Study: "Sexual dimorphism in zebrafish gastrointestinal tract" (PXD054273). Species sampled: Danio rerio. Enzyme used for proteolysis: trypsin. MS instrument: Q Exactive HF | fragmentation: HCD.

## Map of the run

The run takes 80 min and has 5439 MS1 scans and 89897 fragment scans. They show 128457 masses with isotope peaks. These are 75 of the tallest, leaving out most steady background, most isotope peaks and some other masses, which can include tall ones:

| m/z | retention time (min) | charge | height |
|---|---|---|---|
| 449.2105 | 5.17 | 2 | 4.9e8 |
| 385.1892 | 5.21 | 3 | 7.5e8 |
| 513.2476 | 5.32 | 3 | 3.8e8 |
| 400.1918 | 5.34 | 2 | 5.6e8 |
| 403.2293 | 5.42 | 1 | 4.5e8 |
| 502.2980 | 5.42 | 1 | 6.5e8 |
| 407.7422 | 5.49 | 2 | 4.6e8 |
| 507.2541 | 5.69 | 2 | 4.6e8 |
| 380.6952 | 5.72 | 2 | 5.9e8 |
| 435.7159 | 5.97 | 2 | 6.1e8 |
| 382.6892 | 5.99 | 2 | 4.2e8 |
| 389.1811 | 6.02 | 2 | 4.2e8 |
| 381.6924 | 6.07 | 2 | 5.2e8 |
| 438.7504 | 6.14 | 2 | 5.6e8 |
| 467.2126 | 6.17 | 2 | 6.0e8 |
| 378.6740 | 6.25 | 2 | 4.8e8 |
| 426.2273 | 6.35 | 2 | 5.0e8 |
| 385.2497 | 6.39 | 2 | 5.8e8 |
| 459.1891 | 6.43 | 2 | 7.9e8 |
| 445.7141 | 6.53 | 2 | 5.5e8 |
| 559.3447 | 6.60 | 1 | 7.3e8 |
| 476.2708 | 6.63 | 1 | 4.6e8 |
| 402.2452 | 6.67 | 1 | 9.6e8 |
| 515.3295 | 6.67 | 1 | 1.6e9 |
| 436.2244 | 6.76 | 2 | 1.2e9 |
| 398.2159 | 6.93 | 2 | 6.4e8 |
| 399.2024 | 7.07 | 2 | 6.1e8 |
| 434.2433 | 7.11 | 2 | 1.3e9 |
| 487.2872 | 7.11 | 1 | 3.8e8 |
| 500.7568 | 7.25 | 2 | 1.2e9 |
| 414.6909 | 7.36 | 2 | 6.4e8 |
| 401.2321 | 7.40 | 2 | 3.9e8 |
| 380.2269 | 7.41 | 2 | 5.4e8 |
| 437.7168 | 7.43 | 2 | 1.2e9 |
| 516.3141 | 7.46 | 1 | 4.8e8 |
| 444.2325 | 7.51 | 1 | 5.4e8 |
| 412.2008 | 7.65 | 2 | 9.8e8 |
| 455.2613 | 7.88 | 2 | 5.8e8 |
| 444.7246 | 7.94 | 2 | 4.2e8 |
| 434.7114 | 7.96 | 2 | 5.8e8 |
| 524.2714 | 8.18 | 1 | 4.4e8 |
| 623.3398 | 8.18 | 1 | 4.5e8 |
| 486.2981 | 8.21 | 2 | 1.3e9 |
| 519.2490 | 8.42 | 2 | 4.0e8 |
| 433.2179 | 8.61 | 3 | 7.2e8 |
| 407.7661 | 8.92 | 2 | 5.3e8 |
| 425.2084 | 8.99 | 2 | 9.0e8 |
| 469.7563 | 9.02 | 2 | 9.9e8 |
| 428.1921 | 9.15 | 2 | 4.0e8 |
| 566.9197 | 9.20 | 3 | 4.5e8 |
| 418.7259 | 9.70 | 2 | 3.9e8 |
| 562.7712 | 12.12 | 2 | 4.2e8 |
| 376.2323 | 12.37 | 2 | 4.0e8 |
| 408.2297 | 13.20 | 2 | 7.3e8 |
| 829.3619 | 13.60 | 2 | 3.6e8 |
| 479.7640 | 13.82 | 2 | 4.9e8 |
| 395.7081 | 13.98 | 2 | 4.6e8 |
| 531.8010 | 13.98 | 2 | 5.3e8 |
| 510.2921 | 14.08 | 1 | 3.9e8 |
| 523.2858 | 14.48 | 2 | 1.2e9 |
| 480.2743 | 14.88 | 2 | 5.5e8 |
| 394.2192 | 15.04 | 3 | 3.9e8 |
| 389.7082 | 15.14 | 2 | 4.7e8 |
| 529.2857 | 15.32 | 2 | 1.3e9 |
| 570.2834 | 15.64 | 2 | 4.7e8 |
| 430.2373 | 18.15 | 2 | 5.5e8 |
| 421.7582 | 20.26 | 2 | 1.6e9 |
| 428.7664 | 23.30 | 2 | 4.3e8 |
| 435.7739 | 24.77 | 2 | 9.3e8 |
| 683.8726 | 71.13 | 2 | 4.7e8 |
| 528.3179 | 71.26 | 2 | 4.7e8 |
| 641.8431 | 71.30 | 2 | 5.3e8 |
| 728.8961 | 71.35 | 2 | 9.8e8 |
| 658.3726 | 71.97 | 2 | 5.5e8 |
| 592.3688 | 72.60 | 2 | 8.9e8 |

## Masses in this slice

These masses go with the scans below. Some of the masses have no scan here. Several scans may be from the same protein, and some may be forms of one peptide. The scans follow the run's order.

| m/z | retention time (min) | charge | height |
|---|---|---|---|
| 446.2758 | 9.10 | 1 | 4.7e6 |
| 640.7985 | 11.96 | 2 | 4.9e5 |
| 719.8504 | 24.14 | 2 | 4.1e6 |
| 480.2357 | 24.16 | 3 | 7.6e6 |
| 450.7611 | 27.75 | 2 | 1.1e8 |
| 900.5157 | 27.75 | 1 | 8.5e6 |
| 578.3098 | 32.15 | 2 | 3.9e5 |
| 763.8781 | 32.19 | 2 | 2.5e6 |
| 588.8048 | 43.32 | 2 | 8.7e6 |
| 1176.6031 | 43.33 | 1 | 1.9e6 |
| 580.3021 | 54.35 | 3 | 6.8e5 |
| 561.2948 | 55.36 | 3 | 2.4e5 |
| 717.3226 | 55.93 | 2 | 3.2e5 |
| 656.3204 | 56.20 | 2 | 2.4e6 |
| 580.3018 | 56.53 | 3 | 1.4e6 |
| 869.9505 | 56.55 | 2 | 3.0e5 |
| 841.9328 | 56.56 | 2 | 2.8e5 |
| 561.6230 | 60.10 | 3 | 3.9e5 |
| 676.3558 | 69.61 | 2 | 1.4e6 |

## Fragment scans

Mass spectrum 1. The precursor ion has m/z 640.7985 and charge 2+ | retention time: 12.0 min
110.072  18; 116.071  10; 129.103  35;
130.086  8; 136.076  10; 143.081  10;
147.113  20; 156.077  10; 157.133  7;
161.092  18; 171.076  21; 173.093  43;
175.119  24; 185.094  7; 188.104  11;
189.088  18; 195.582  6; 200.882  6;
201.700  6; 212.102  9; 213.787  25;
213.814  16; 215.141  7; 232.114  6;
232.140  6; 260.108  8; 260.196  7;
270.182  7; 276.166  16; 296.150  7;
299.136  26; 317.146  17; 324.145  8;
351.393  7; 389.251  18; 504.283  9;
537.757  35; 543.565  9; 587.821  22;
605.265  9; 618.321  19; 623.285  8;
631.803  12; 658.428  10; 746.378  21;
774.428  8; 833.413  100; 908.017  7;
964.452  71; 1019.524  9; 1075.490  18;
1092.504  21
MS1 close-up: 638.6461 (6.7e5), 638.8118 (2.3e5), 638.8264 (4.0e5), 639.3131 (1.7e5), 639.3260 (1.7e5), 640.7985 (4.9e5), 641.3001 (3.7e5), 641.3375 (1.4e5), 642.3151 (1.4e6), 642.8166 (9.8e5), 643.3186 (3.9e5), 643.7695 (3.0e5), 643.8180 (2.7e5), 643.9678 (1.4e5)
Peptide: STQMSQNDITR
Certainty: firm
Protein: a variant or close relative of Metalloendopeptidase (c6ast3, A0AB32TRG5)
Peak annotations: a2 = 161.092 | b2-H2O = 171.076 | y1 = 175.119 | b2 = 189.088 | internal-IT = 215.141 | internal-QM = 260.108 | y2 = 276.166 | b3-H2O = 299.136 | b3 = 317.146 | y3 = 389.251 | y4 = 504.283 | y9-H2O^2 = 537.757 | y5 = 618.321 | y6 = 746.378 | y7 = 833.413 | y8 = 964.452 | y9-NH3 = 1075.490 | y9 = 1092.504

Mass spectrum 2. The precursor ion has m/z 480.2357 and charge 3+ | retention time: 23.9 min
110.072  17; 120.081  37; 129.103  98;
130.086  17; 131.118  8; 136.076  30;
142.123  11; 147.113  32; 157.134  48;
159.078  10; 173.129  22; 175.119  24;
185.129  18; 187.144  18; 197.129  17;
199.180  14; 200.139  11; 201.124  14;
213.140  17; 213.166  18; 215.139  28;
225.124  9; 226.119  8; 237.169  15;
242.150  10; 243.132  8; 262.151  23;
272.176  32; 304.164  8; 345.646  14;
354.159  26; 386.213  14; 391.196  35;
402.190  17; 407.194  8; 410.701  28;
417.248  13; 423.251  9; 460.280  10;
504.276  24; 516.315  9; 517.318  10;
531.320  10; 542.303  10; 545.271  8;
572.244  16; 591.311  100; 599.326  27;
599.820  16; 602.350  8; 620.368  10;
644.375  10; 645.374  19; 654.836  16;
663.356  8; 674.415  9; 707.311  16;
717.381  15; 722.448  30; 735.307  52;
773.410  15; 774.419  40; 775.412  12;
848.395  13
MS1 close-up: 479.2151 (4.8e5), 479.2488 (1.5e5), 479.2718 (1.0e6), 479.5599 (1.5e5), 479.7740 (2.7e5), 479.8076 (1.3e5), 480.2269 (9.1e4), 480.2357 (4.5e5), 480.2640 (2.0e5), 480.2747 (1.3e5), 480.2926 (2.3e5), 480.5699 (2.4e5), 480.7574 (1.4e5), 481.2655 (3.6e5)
Peptide: GNERDYISIESR
Certainty: firm
Protein: Metalloendopeptidase (c6ast3, A0AB32TRG5)
Peak annotations: imm(Y) = 136.076 | y1 = 175.119 | y2 = 262.151 | y3 = 391.196 | y4 = 504.276 | b5 = 572.244 | y5 = 591.311 | a6 = 707.311 | b6 = 735.307 | b7 = 848.395

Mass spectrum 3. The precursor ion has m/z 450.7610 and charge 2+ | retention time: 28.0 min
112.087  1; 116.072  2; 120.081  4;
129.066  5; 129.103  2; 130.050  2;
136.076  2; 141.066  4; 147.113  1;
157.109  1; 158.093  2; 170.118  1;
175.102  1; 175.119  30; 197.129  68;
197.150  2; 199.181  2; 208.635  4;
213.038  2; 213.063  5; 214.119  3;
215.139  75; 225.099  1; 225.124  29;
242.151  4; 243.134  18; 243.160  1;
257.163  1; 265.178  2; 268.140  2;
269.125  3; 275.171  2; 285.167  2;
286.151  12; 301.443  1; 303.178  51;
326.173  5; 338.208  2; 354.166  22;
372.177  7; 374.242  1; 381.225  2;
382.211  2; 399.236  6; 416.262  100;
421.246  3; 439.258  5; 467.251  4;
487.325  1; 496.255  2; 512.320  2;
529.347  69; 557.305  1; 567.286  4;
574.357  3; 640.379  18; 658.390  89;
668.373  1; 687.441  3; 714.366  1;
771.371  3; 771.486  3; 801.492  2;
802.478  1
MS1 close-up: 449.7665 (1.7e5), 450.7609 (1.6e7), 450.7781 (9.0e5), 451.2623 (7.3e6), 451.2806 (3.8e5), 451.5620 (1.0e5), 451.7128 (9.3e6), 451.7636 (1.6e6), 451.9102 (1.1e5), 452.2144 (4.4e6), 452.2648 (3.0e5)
Peptide: ELEIIQR
Certainty: good
Protein: Metalloendopeptidase (c6ast3, A0AB32TRG5)
Peak annotations: imm(R-NH3) = 112.087 | y1-H2O = 157.109 | y1-NH3 = 158.093 | y1 = 175.119 | a2 = 215.139 | b2-H2O = 225.124 | internal-IQ = 242.151 | b2 = 243.134 | y4^2 = 265.178 | y2-H2O = 285.167 | y2-NH3 = 286.151 | y2 = 303.178 | b3-H2O = 354.166 | b3 = 372.177 | y3-NH3 = 399.236 | y3 = 416.262 | b4-H2O = 467.251 | y4-NH3 = 512.320 | y4 = 529.347 | y5-H2O = 640.379 | y5 = 658.390

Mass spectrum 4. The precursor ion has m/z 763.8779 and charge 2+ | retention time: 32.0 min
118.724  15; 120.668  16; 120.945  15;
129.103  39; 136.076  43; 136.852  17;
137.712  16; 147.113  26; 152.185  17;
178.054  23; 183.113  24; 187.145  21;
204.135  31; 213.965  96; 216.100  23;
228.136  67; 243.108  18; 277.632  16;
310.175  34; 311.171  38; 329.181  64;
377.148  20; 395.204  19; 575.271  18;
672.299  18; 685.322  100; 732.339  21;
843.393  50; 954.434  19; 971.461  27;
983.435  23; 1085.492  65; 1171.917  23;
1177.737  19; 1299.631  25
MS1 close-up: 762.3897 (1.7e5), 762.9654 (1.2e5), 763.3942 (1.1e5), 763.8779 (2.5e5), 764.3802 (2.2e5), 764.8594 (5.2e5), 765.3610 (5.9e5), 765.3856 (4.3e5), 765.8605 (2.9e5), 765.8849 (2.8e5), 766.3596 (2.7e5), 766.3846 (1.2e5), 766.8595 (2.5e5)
Peptide: INTLNQGTPYDYK
Certainty: firm
Protein: a variant or close relative of Metalloendopeptidase (c6ast3, A0AB32TRG5)
Peak annotations: y1-H2O = 129.103 | imm(Y) = 136.076 | y1 = 147.113 | internal-NT = 216.100 | b2 = 228.136 | internal-NQ = 243.108 | y2 = 310.175 | b3-H2O = 311.171 | b3 = 329.181 | y5 = 685.322 | y7 = 843.393 | y8-NH3 = 954.434 | y8 = 971.461 | y9 = 1085.492 | y11 = 1299.631

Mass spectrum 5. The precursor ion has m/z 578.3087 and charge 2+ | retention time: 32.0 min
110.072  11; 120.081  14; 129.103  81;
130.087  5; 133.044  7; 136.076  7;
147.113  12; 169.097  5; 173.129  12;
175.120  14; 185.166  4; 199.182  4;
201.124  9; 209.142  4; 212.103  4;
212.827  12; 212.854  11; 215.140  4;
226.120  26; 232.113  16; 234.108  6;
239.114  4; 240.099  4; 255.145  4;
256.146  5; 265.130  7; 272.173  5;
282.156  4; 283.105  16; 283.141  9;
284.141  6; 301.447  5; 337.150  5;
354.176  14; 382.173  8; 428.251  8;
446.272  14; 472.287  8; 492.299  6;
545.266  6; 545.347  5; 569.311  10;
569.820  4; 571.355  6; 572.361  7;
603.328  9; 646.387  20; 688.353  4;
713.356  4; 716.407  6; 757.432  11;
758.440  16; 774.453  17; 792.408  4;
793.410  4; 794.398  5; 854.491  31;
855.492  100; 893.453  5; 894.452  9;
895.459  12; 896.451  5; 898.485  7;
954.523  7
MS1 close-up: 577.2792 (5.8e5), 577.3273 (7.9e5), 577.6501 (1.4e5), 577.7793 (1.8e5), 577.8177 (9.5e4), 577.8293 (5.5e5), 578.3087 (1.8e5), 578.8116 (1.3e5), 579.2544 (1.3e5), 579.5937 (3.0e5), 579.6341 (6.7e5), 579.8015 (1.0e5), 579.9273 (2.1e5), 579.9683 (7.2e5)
Peptide: [Gln->pyro-Glu]-QGNVQTVSLAR
Certainty: firm
Protein: a variant or close relative of Metalloendopeptidase (c6ast3, A0AB32TRG5)
Peak annotations: y1 = 175.120 | b3 = 283.105 | a4 = 354.176 | b4 = 382.173 | y8-H2O^2 = 428.251 | y4 = 446.272 | y5 = 545.347 | prec-H2O^2 = 569.311 | y6 = 646.387 | y7-NH3 = 757.432 | y7 = 774.453 | y8-H2O = 855.492 | b9-NH3 = 893.453

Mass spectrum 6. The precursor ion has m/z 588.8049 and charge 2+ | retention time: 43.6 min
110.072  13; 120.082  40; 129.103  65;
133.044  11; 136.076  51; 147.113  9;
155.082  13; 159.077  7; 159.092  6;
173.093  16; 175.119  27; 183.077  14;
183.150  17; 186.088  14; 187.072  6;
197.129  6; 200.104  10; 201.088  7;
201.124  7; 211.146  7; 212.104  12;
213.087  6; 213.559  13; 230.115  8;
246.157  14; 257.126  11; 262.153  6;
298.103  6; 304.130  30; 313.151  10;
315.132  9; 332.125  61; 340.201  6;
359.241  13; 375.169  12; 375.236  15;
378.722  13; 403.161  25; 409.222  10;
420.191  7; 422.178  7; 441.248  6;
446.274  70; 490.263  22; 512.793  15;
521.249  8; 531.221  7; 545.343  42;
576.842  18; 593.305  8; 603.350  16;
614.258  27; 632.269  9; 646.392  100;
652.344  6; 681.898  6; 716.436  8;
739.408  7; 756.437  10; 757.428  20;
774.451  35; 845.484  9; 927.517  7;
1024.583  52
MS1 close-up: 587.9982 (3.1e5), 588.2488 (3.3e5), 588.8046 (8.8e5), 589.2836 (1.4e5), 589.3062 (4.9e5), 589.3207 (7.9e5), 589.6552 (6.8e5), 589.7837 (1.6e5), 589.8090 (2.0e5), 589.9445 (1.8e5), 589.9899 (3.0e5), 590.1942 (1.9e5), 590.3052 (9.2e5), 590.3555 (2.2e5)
Peptide: [Gln->pyro-Glu]-QGYAQTVSLAR
Certainty: firm
Protein: Metalloendopeptidase (c6ast3, A0AB32TRG5)
Peak annotations: imm(Y) = 136.076 | y1 = 175.119 | internal-AQ = 200.104 | internal-TV = 201.124 | internal-QT-H2O = 212.104 | internal-QT = 230.115 | y2 = 246.157 | a3 = 304.130 | b3 = 332.125 | y3 = 359.241 | a4 = 375.169 | y7-H2O^2 = 378.722 | b4 = 403.161 | internal-GYAQ = 420.191 | y4 = 446.274 | b5 = 531.221 | y5 = 545.343 | b6-H2O = 614.258 | b6 = 632.269 | y6 = 646.392 | y7-H2O = 756.437 | y7-NH3 = 757.428 | y7 = 774.451 | y8 = 845.484
Apparently also in the isolation window: EAGQEVKPGGPLIDLSR/3 at m/z 589.32, with b2 = 201.088 | y2 = 262.153 | y3 = 375.236 | y4 = 490.263 | y5 = 603.350 | y6 = 716.436 | y10 = 1024.583

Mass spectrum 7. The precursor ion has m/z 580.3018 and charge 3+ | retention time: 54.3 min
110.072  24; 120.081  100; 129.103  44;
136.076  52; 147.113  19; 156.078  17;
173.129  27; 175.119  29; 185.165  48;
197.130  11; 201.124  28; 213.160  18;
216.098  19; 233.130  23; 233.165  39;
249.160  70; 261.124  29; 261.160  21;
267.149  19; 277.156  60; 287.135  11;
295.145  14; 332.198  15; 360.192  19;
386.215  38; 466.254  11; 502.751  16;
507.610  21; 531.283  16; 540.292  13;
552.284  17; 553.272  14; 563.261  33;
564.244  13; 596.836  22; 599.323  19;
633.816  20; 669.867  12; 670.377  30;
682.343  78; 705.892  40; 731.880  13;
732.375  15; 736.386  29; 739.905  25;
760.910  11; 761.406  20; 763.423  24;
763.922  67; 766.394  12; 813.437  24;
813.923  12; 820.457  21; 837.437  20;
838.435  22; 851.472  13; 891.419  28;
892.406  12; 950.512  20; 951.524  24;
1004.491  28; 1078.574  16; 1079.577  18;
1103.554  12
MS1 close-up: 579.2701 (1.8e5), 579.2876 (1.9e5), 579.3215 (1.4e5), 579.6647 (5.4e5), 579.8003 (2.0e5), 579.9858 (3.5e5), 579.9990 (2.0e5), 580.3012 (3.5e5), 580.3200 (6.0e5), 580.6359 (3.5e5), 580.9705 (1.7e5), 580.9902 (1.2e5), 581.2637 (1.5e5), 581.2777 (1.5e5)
Peptide: IYVPYVIANH[Carbamidomethyl]YSSR
Certainty: fair
Protein: Metalloendopeptidase (c6ast3, A0AB32TRG5), if the peptide is right
Peak annotations: imm(H) = 110.072 | imm(Y) = 136.076 | y1 = 175.119 | a2 = 249.160 | b2 = 277.156 | internal-YVP = 360.192 | y8^2 = 502.751 | y9^2 = 552.284 | y10^2 = 633.816 | y11^2 = 682.343 | y12^2 = 731.880 | y12^2 isotope = 732.375 | y7 = 891.419 | y8 = 1004.491 | y9 = 1103.554

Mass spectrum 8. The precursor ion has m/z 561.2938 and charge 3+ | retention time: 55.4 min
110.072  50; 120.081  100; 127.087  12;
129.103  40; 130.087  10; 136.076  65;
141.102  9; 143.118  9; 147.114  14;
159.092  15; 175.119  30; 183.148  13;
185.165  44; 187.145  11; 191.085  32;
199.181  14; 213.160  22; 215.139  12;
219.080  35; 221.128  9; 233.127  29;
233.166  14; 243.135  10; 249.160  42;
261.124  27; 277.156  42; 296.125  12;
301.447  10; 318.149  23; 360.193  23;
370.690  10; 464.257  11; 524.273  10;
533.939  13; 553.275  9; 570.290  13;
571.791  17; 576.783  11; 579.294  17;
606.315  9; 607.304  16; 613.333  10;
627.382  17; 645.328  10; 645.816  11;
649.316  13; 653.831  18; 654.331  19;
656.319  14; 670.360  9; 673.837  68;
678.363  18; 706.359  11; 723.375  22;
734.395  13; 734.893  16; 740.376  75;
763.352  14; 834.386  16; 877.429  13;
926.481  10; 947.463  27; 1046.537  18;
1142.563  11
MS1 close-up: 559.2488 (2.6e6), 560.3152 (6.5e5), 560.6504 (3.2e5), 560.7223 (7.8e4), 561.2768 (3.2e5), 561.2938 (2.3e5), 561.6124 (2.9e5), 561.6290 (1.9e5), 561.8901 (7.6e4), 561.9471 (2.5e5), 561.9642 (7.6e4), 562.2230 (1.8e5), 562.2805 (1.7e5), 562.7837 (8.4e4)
Peptide: IYVPYVIANHYSSR
Certainty: firm
Protein: Metalloendopeptidase (c6ast3, A0AB32TRG5)
Peak annotations: imm(H) = 110.072 | imm(Y) = 136.076 | y1 = 175.119 | a2 = 249.160 | b2 = 277.156 | internal-YVP = 360.193 | y11^2 = 653.831 | y11^2 isotope = 654.331 | y6 = 763.352 | y7 = 834.386 | y8 = 947.463 | y9 = 1046.537

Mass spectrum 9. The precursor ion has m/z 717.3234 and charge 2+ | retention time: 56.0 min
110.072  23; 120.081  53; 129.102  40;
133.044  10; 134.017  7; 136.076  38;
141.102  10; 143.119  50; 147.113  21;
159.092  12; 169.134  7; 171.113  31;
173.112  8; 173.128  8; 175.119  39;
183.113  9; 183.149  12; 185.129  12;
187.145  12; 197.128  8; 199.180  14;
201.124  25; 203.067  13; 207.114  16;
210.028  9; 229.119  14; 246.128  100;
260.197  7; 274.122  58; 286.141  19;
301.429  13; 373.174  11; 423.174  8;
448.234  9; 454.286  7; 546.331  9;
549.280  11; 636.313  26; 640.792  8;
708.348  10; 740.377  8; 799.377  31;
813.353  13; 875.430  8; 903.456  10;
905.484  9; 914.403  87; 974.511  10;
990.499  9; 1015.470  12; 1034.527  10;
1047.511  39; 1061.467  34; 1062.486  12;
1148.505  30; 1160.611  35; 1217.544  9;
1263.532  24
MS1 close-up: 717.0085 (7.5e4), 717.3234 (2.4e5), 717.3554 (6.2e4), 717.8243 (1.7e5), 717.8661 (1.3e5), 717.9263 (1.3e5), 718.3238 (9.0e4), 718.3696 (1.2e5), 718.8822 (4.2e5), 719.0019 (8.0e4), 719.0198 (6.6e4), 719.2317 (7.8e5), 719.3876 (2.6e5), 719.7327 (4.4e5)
Peptide: GLDSFS[Formyl]YSTC[Carbamidomethyl]IR
Certainty: good
Protein: Metalloendopeptidase (c6ast3, A0AB32TRG5)
Peak annotations: imm(F) = 120.081 | imm(C(cam)) = 133.044 | imm(Y) = 136.076 | a2 = 143.119 | b2 = 171.113 | y1 = 175.119 | internal-LD-CO = 201.124 | internal-DS = 203.067 | internal-LD = 229.119 | internal-C[Carbamidomethyl]I-CO = 246.128 | internal-C[Carbamidomethyl]I = 274.122 | b3 = 286.141 | b4 = 373.174 | y3 = 448.234 | y4 = 549.280 | y5 = 636.313 | y6 = 799.377 | y7 = 914.403 | y8 = 1061.467 | y9 = 1148.505 | y10 = 1263.532

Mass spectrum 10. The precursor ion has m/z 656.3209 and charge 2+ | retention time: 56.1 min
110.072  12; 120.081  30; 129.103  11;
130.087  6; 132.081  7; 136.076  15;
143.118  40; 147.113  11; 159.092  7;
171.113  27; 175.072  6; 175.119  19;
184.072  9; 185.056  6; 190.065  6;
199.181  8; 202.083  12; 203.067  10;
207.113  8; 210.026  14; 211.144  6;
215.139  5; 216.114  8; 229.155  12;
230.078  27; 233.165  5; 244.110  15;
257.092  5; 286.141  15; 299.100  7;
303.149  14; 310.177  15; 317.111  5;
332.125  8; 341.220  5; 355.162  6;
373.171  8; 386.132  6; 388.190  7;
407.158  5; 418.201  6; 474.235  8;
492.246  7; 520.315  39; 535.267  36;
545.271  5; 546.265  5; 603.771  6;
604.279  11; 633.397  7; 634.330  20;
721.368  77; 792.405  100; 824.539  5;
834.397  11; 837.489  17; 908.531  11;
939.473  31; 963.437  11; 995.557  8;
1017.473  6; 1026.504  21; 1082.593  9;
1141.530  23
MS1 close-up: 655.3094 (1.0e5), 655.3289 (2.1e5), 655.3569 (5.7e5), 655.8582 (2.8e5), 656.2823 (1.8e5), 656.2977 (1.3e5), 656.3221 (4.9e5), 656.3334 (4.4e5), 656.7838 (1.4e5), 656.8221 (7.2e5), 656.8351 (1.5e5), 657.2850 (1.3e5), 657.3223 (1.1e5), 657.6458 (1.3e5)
Peptide: GLDSFASVSC[Carbamidomethyl]IR
Certainty: firm
Protein: a variant or close relative of Metalloendopeptidase (c6ast3, A0AB32TRG5)
Peak annotations: imm(F) = 120.081 | a2 = 143.118 | b2 = 171.113 | internal-DS-CO = 175.072 | y1 = 175.119 | internal-DS-H2O = 185.056 | internal-DS = 203.067 | b3 = 286.141 | b4-H2O = 355.162 | b4 = 373.171 | y7-NH3^2 = 388.190 | y4 = 535.267 | y5 = 634.330 | y6 = 721.368 | y7 = 792.405 | y8 = 939.473 | y9 = 1026.504 | y10 = 1141.530

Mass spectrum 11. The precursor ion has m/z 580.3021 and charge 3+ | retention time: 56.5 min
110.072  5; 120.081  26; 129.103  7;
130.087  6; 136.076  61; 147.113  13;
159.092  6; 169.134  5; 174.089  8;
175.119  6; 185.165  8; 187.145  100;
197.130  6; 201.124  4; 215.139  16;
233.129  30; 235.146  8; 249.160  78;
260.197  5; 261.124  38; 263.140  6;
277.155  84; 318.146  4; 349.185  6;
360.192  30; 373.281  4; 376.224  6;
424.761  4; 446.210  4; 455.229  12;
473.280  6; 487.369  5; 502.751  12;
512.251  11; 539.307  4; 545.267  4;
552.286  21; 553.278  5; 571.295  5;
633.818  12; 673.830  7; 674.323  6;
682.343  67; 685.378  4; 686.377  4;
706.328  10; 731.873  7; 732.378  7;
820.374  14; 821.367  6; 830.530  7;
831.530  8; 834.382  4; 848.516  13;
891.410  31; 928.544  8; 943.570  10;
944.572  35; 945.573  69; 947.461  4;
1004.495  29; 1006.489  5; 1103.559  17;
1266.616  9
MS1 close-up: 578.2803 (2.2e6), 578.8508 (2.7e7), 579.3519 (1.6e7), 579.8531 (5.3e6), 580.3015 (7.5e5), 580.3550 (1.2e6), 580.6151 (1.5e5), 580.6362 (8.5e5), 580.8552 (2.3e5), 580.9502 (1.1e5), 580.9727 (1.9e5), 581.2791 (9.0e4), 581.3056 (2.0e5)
Against scan 8, the neutral mass is about 57.02 Da heavier. Recurring here: scan 8's b2 and y1. Moved by the same mass, divided by the ion's charge: that scan's y6 to 820.374, y7 to 891.410, y8 to 1004.495, y9 to 1103.559, y11^2 to 682.343.
Peptide: IYVPYVIANH[Carbamidomethyl]YSSR
Certainty: good
Protein: Metalloendopeptidase (c6ast3, A0AB32TRG5)
Peak annotations: imm(H) = 110.072 | imm(Y) = 136.076 | internal-VP-CO = 169.134 | y1 = 175.119 | internal-VP = 197.130 | internal-PY-CO = 233.129 | internal-YV-CO = 235.146 | a2 = 249.160 | internal-PY = 261.124 | internal-YV = 263.140 | b2 = 277.155 | y3 = 349.185 | internal-YVP = 360.192 | b3 = 376.224 | y7^2 = 446.210 | y11^3 = 455.229 | b4 = 473.280 | y8^2 = 502.751 | y4 = 512.251 | y9^2 = 552.286 | y10^2 = 633.818 | y11-NH3^2 = 673.830 | y11^2 = 682.343 | y5 = 706.328 | y12^2 = 731.873 | y12^2 isotope = 732.378 | y6 = 820.374 | y7 = 891.410 | y8 = 1004.495 | y9 = 1103.559 | y10 = 1266.616

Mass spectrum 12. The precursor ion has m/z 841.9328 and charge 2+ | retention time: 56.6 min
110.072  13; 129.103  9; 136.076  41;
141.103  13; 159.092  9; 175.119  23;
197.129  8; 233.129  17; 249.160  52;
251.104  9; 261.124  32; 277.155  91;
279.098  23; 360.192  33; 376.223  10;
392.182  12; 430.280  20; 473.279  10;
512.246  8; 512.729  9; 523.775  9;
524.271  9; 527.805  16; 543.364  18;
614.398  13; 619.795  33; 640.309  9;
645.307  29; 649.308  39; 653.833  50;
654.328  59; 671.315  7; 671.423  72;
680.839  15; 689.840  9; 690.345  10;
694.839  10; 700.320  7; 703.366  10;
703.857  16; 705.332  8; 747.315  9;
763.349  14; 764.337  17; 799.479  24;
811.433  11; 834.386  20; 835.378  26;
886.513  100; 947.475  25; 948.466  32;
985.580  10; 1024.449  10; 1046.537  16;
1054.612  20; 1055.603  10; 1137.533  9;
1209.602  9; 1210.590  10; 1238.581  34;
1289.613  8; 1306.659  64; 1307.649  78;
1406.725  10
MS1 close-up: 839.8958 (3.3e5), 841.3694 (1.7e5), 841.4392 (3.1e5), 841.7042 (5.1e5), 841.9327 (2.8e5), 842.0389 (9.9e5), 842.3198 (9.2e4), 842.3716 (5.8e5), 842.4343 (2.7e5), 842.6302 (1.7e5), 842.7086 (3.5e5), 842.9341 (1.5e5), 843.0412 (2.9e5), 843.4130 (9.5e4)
Against scan 8, this peptide measures about 0.99 Da heavier. Shared peaks include that scan's b2 and y1. Moved by the same mass, divided by the ion's charge: that scan's y6 to 764.337, y7 to 835.378, y8 to 948.466, y11^2 to 654.328.
Peptide: IYVPYVIAN[Deamidated]HYSSR
Certainty: good
Protein: Metalloendopeptidase (c6ast3, A0AB32TRG5)
Peak annotations: imm(H) = 110.072 | imm(Y) = 136.076 | y1 = 175.119 | internal-VP = 197.129 | internal-PY-CO = 233.129 | a2 = 249.160 | internal-YS = 251.104 | internal-PY = 261.124 | b2 = 277.155 | internal-YVP = 360.192 | b3 = 376.223 | b4 = 473.279 | y4 = 512.246 | y9^2 = 524.271 | y11-H2O^2 = 645.307 | y5 = 649.308 | y11^2 = 654.328 | y12-H2O^2 = 694.839 | y12^2 = 703.857 | y6-NH3 = 747.315 | y6 = 764.337 | y7 = 835.378 | y8 = 948.466 | y10 = 1210.590 | y11-H2O = 1289.613 | y11 = 1307.649 | y12 = 1406.725

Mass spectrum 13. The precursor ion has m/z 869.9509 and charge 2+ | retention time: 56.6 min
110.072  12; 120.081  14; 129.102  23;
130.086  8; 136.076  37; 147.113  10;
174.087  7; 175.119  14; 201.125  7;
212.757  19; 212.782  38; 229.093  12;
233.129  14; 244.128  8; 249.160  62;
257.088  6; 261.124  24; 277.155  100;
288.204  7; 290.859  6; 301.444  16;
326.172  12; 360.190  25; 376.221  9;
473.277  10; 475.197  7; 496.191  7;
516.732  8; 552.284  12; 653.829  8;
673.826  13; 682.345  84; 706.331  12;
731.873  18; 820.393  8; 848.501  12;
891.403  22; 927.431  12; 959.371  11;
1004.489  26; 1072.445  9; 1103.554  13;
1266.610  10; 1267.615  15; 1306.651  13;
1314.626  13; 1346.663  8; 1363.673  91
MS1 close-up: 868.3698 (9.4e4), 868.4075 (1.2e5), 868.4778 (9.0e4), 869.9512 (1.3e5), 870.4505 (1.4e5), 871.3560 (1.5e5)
Same neutral mass as scan 11, in a different charge state and at about the same time. The peaks in common include that scan's y5, y7, y8, y9, y9^2, y10, y11^2 and y12^2.
Peptide: IYVPYVIANH[Carbamidomethyl]YSSR
Certainty: fair
Protein: Metalloendopeptidase (c6ast3, A0AB32TRG5), if the peptide is right
Peak annotations: imm(H) = 110.072 | imm(Y) = 136.076 | y1 = 175.119 | internal-PY-CO = 233.129 | a2 = 249.160 | internal-PY = 261.124 | b2 = 277.155 | internal-YVP = 360.190 | b3 = 376.221 | b4 = 473.277 | y9^2 = 552.284 | y11-NH3^2 = 673.826 | y11^2 = 682.345 | y5 = 706.331 | y12^2 = 731.873 | b7 = 848.501 | y7 = 891.403 | y8 = 1004.489 | y9 = 1103.554 | y10 = 1266.610 | y10 isotope = 1267.615 | y11-NH3 = 1346.663 | y11 = 1363.673

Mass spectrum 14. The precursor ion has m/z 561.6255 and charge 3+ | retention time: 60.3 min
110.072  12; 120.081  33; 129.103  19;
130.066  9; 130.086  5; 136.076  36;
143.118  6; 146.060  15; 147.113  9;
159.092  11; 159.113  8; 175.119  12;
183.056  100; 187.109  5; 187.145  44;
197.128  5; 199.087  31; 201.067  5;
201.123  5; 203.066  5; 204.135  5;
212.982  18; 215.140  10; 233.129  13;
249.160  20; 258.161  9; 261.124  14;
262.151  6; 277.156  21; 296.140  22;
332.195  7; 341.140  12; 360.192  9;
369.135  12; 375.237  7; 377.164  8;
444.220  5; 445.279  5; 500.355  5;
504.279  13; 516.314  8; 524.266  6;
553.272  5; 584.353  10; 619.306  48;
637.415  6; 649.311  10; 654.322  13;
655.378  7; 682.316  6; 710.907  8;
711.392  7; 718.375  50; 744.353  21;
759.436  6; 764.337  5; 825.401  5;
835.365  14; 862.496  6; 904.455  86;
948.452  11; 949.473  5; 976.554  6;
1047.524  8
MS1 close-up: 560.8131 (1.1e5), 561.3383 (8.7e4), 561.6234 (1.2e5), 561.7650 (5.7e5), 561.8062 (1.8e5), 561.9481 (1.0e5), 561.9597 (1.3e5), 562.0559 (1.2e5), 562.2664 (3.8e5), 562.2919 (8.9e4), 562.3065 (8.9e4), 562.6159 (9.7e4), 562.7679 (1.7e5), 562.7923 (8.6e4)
The same neutral mass as scan 12, at another charge, but 4 min later. Recurring here: scan 12's b2, y1, y5, y6, y7, y8, y9^2 and y11^2.
Peptide: IYVPYVIAN[Deamidated]HYSSR
Certainty: good
Protein: Metalloendopeptidase (c6ast3, A0AB32TRG5)
Peak annotations: imm(H) = 110.072 | imm(Y) = 136.076 | y1 = 175.119 | a2 = 249.160 | y2 = 262.151 | b2 = 277.156 | y9^2 = 524.266 | y5 = 649.311 | y11^2 = 654.322 | y6 = 764.337 | y7 = 835.365 | y8 = 948.452 | y9 = 1047.524

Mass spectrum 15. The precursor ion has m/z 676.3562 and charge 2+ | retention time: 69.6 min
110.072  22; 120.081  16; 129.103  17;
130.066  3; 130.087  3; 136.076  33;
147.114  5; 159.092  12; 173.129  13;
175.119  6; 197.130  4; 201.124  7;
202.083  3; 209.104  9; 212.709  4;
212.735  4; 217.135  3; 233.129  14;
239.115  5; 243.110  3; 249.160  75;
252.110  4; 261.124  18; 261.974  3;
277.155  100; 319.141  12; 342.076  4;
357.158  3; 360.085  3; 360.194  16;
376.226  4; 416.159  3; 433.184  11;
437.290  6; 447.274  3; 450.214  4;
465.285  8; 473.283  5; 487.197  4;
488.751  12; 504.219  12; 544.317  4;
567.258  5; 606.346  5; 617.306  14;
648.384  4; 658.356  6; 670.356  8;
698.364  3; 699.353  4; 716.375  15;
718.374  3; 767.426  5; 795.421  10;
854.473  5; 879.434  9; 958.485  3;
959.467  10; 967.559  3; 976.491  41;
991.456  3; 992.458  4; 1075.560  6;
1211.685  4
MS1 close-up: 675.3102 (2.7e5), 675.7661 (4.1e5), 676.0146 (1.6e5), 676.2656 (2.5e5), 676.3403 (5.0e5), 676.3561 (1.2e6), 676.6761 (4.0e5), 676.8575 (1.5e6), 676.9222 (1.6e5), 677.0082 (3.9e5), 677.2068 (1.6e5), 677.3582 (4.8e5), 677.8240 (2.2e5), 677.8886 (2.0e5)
Compared with scan 8, this peptide measures about 330.16 Da lighter. The peaks in common include scan 8's b2. Shifted by that mass, divided by the ion's charge: that scan's y6 to 433.184 (y3 here), y7 to 504.219 (y4 here), y8 to 617.306 (y5 here), y9 to 716.375 (y6 here), y11^2 to 488.751 (y8^2 here).
Peptide: IYVPYVIANHY
Certainty: firm
Protein: Metalloendopeptidase (c6ast3, A0AB32TRG5)
Peak annotations: imm(H) = 110.072 | imm(Y) = 136.076 | internal-VP = 197.130 | internal-PY-CO = 233.129 | a2 = 249.160 | internal-NH = 252.110 | internal-PY = 261.124 | b2 = 277.155 | y2 = 319.141 | internal-YVP = 360.194 | b3 = 376.226 | y3-NH3 = 416.159 | y3 = 433.184 | y4-NH3 = 487.197 | y8^2 = 488.751 | y4 = 504.219 | internal-PYVIA = 544.317 | y5 = 617.306 | internal-PYVIAN = 658.356 | y6-NH3 = 699.353 | y6 = 716.375 | y7 = 879.434 | y8-NH3 = 959.467 | y8 = 976.491 | y9 = 1075.560

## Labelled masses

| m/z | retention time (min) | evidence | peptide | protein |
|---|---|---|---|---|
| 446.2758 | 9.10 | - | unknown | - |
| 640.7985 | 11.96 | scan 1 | STQMSQNDITR | a variant or close relative of c6ast3 |
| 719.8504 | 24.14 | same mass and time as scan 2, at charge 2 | GNERDYISIESR | c6ast3 |
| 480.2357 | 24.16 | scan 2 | GNERDYISIESR | c6ast3 |
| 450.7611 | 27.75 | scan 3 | ELEIIQR | c6ast3 |
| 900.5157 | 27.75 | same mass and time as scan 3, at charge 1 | ELEIIQR | c6ast3 |
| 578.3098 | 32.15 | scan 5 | [Gln->pyro-Glu]-QGNVQTVSLAR | a variant or close relative of c6ast3 |
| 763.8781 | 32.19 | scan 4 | INTLNQGTPYDYK | a variant or close relative of c6ast3 |
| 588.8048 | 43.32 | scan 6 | [Gln->pyro-Glu]-QGYAQTVSLAR | c6ast3 |
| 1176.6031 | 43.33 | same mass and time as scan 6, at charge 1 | [Gln->pyro-Glu]-QGYAQTVSLAR | c6ast3 |
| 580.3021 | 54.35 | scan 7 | IYVPYVIANH[Carbamidomethyl]YSSR (uncertain) | c6ast3, if the peptide is right |
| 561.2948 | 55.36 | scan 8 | IYVPYVIANHYSSR | c6ast3 |
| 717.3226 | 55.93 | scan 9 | GLDSFS[Formyl]YSTC[Carbamidomethyl]IR | c6ast3 |
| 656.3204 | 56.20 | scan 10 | GLDSFASVSC[Carbamidomethyl]IR | a variant or close relative of c6ast3 |
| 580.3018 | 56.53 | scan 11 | IYVPYVIANH[Carbamidomethyl]YSSR | c6ast3 |
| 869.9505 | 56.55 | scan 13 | IYVPYVIANH[Carbamidomethyl]YSSR (uncertain) | c6ast3, if the peptide is right |
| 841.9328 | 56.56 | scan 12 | IYVPYVIAN[Deamidated]HYSSR | c6ast3 |
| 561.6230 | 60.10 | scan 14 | IYVPYVIAN[Deamidated]HYSSR | c6ast3 |
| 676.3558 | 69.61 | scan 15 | IYVPYVIANHY | c6ast3 |

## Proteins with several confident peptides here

- Scans 1, 2, 3, 4, 5, 6, 8, 9, 10, 11, 12, 14 and 15: 10 peptides of Metalloendopeptidase (c6ast3, A0AB32TRG5) or of its close relatives. Scans 7 and 13 may belong here too.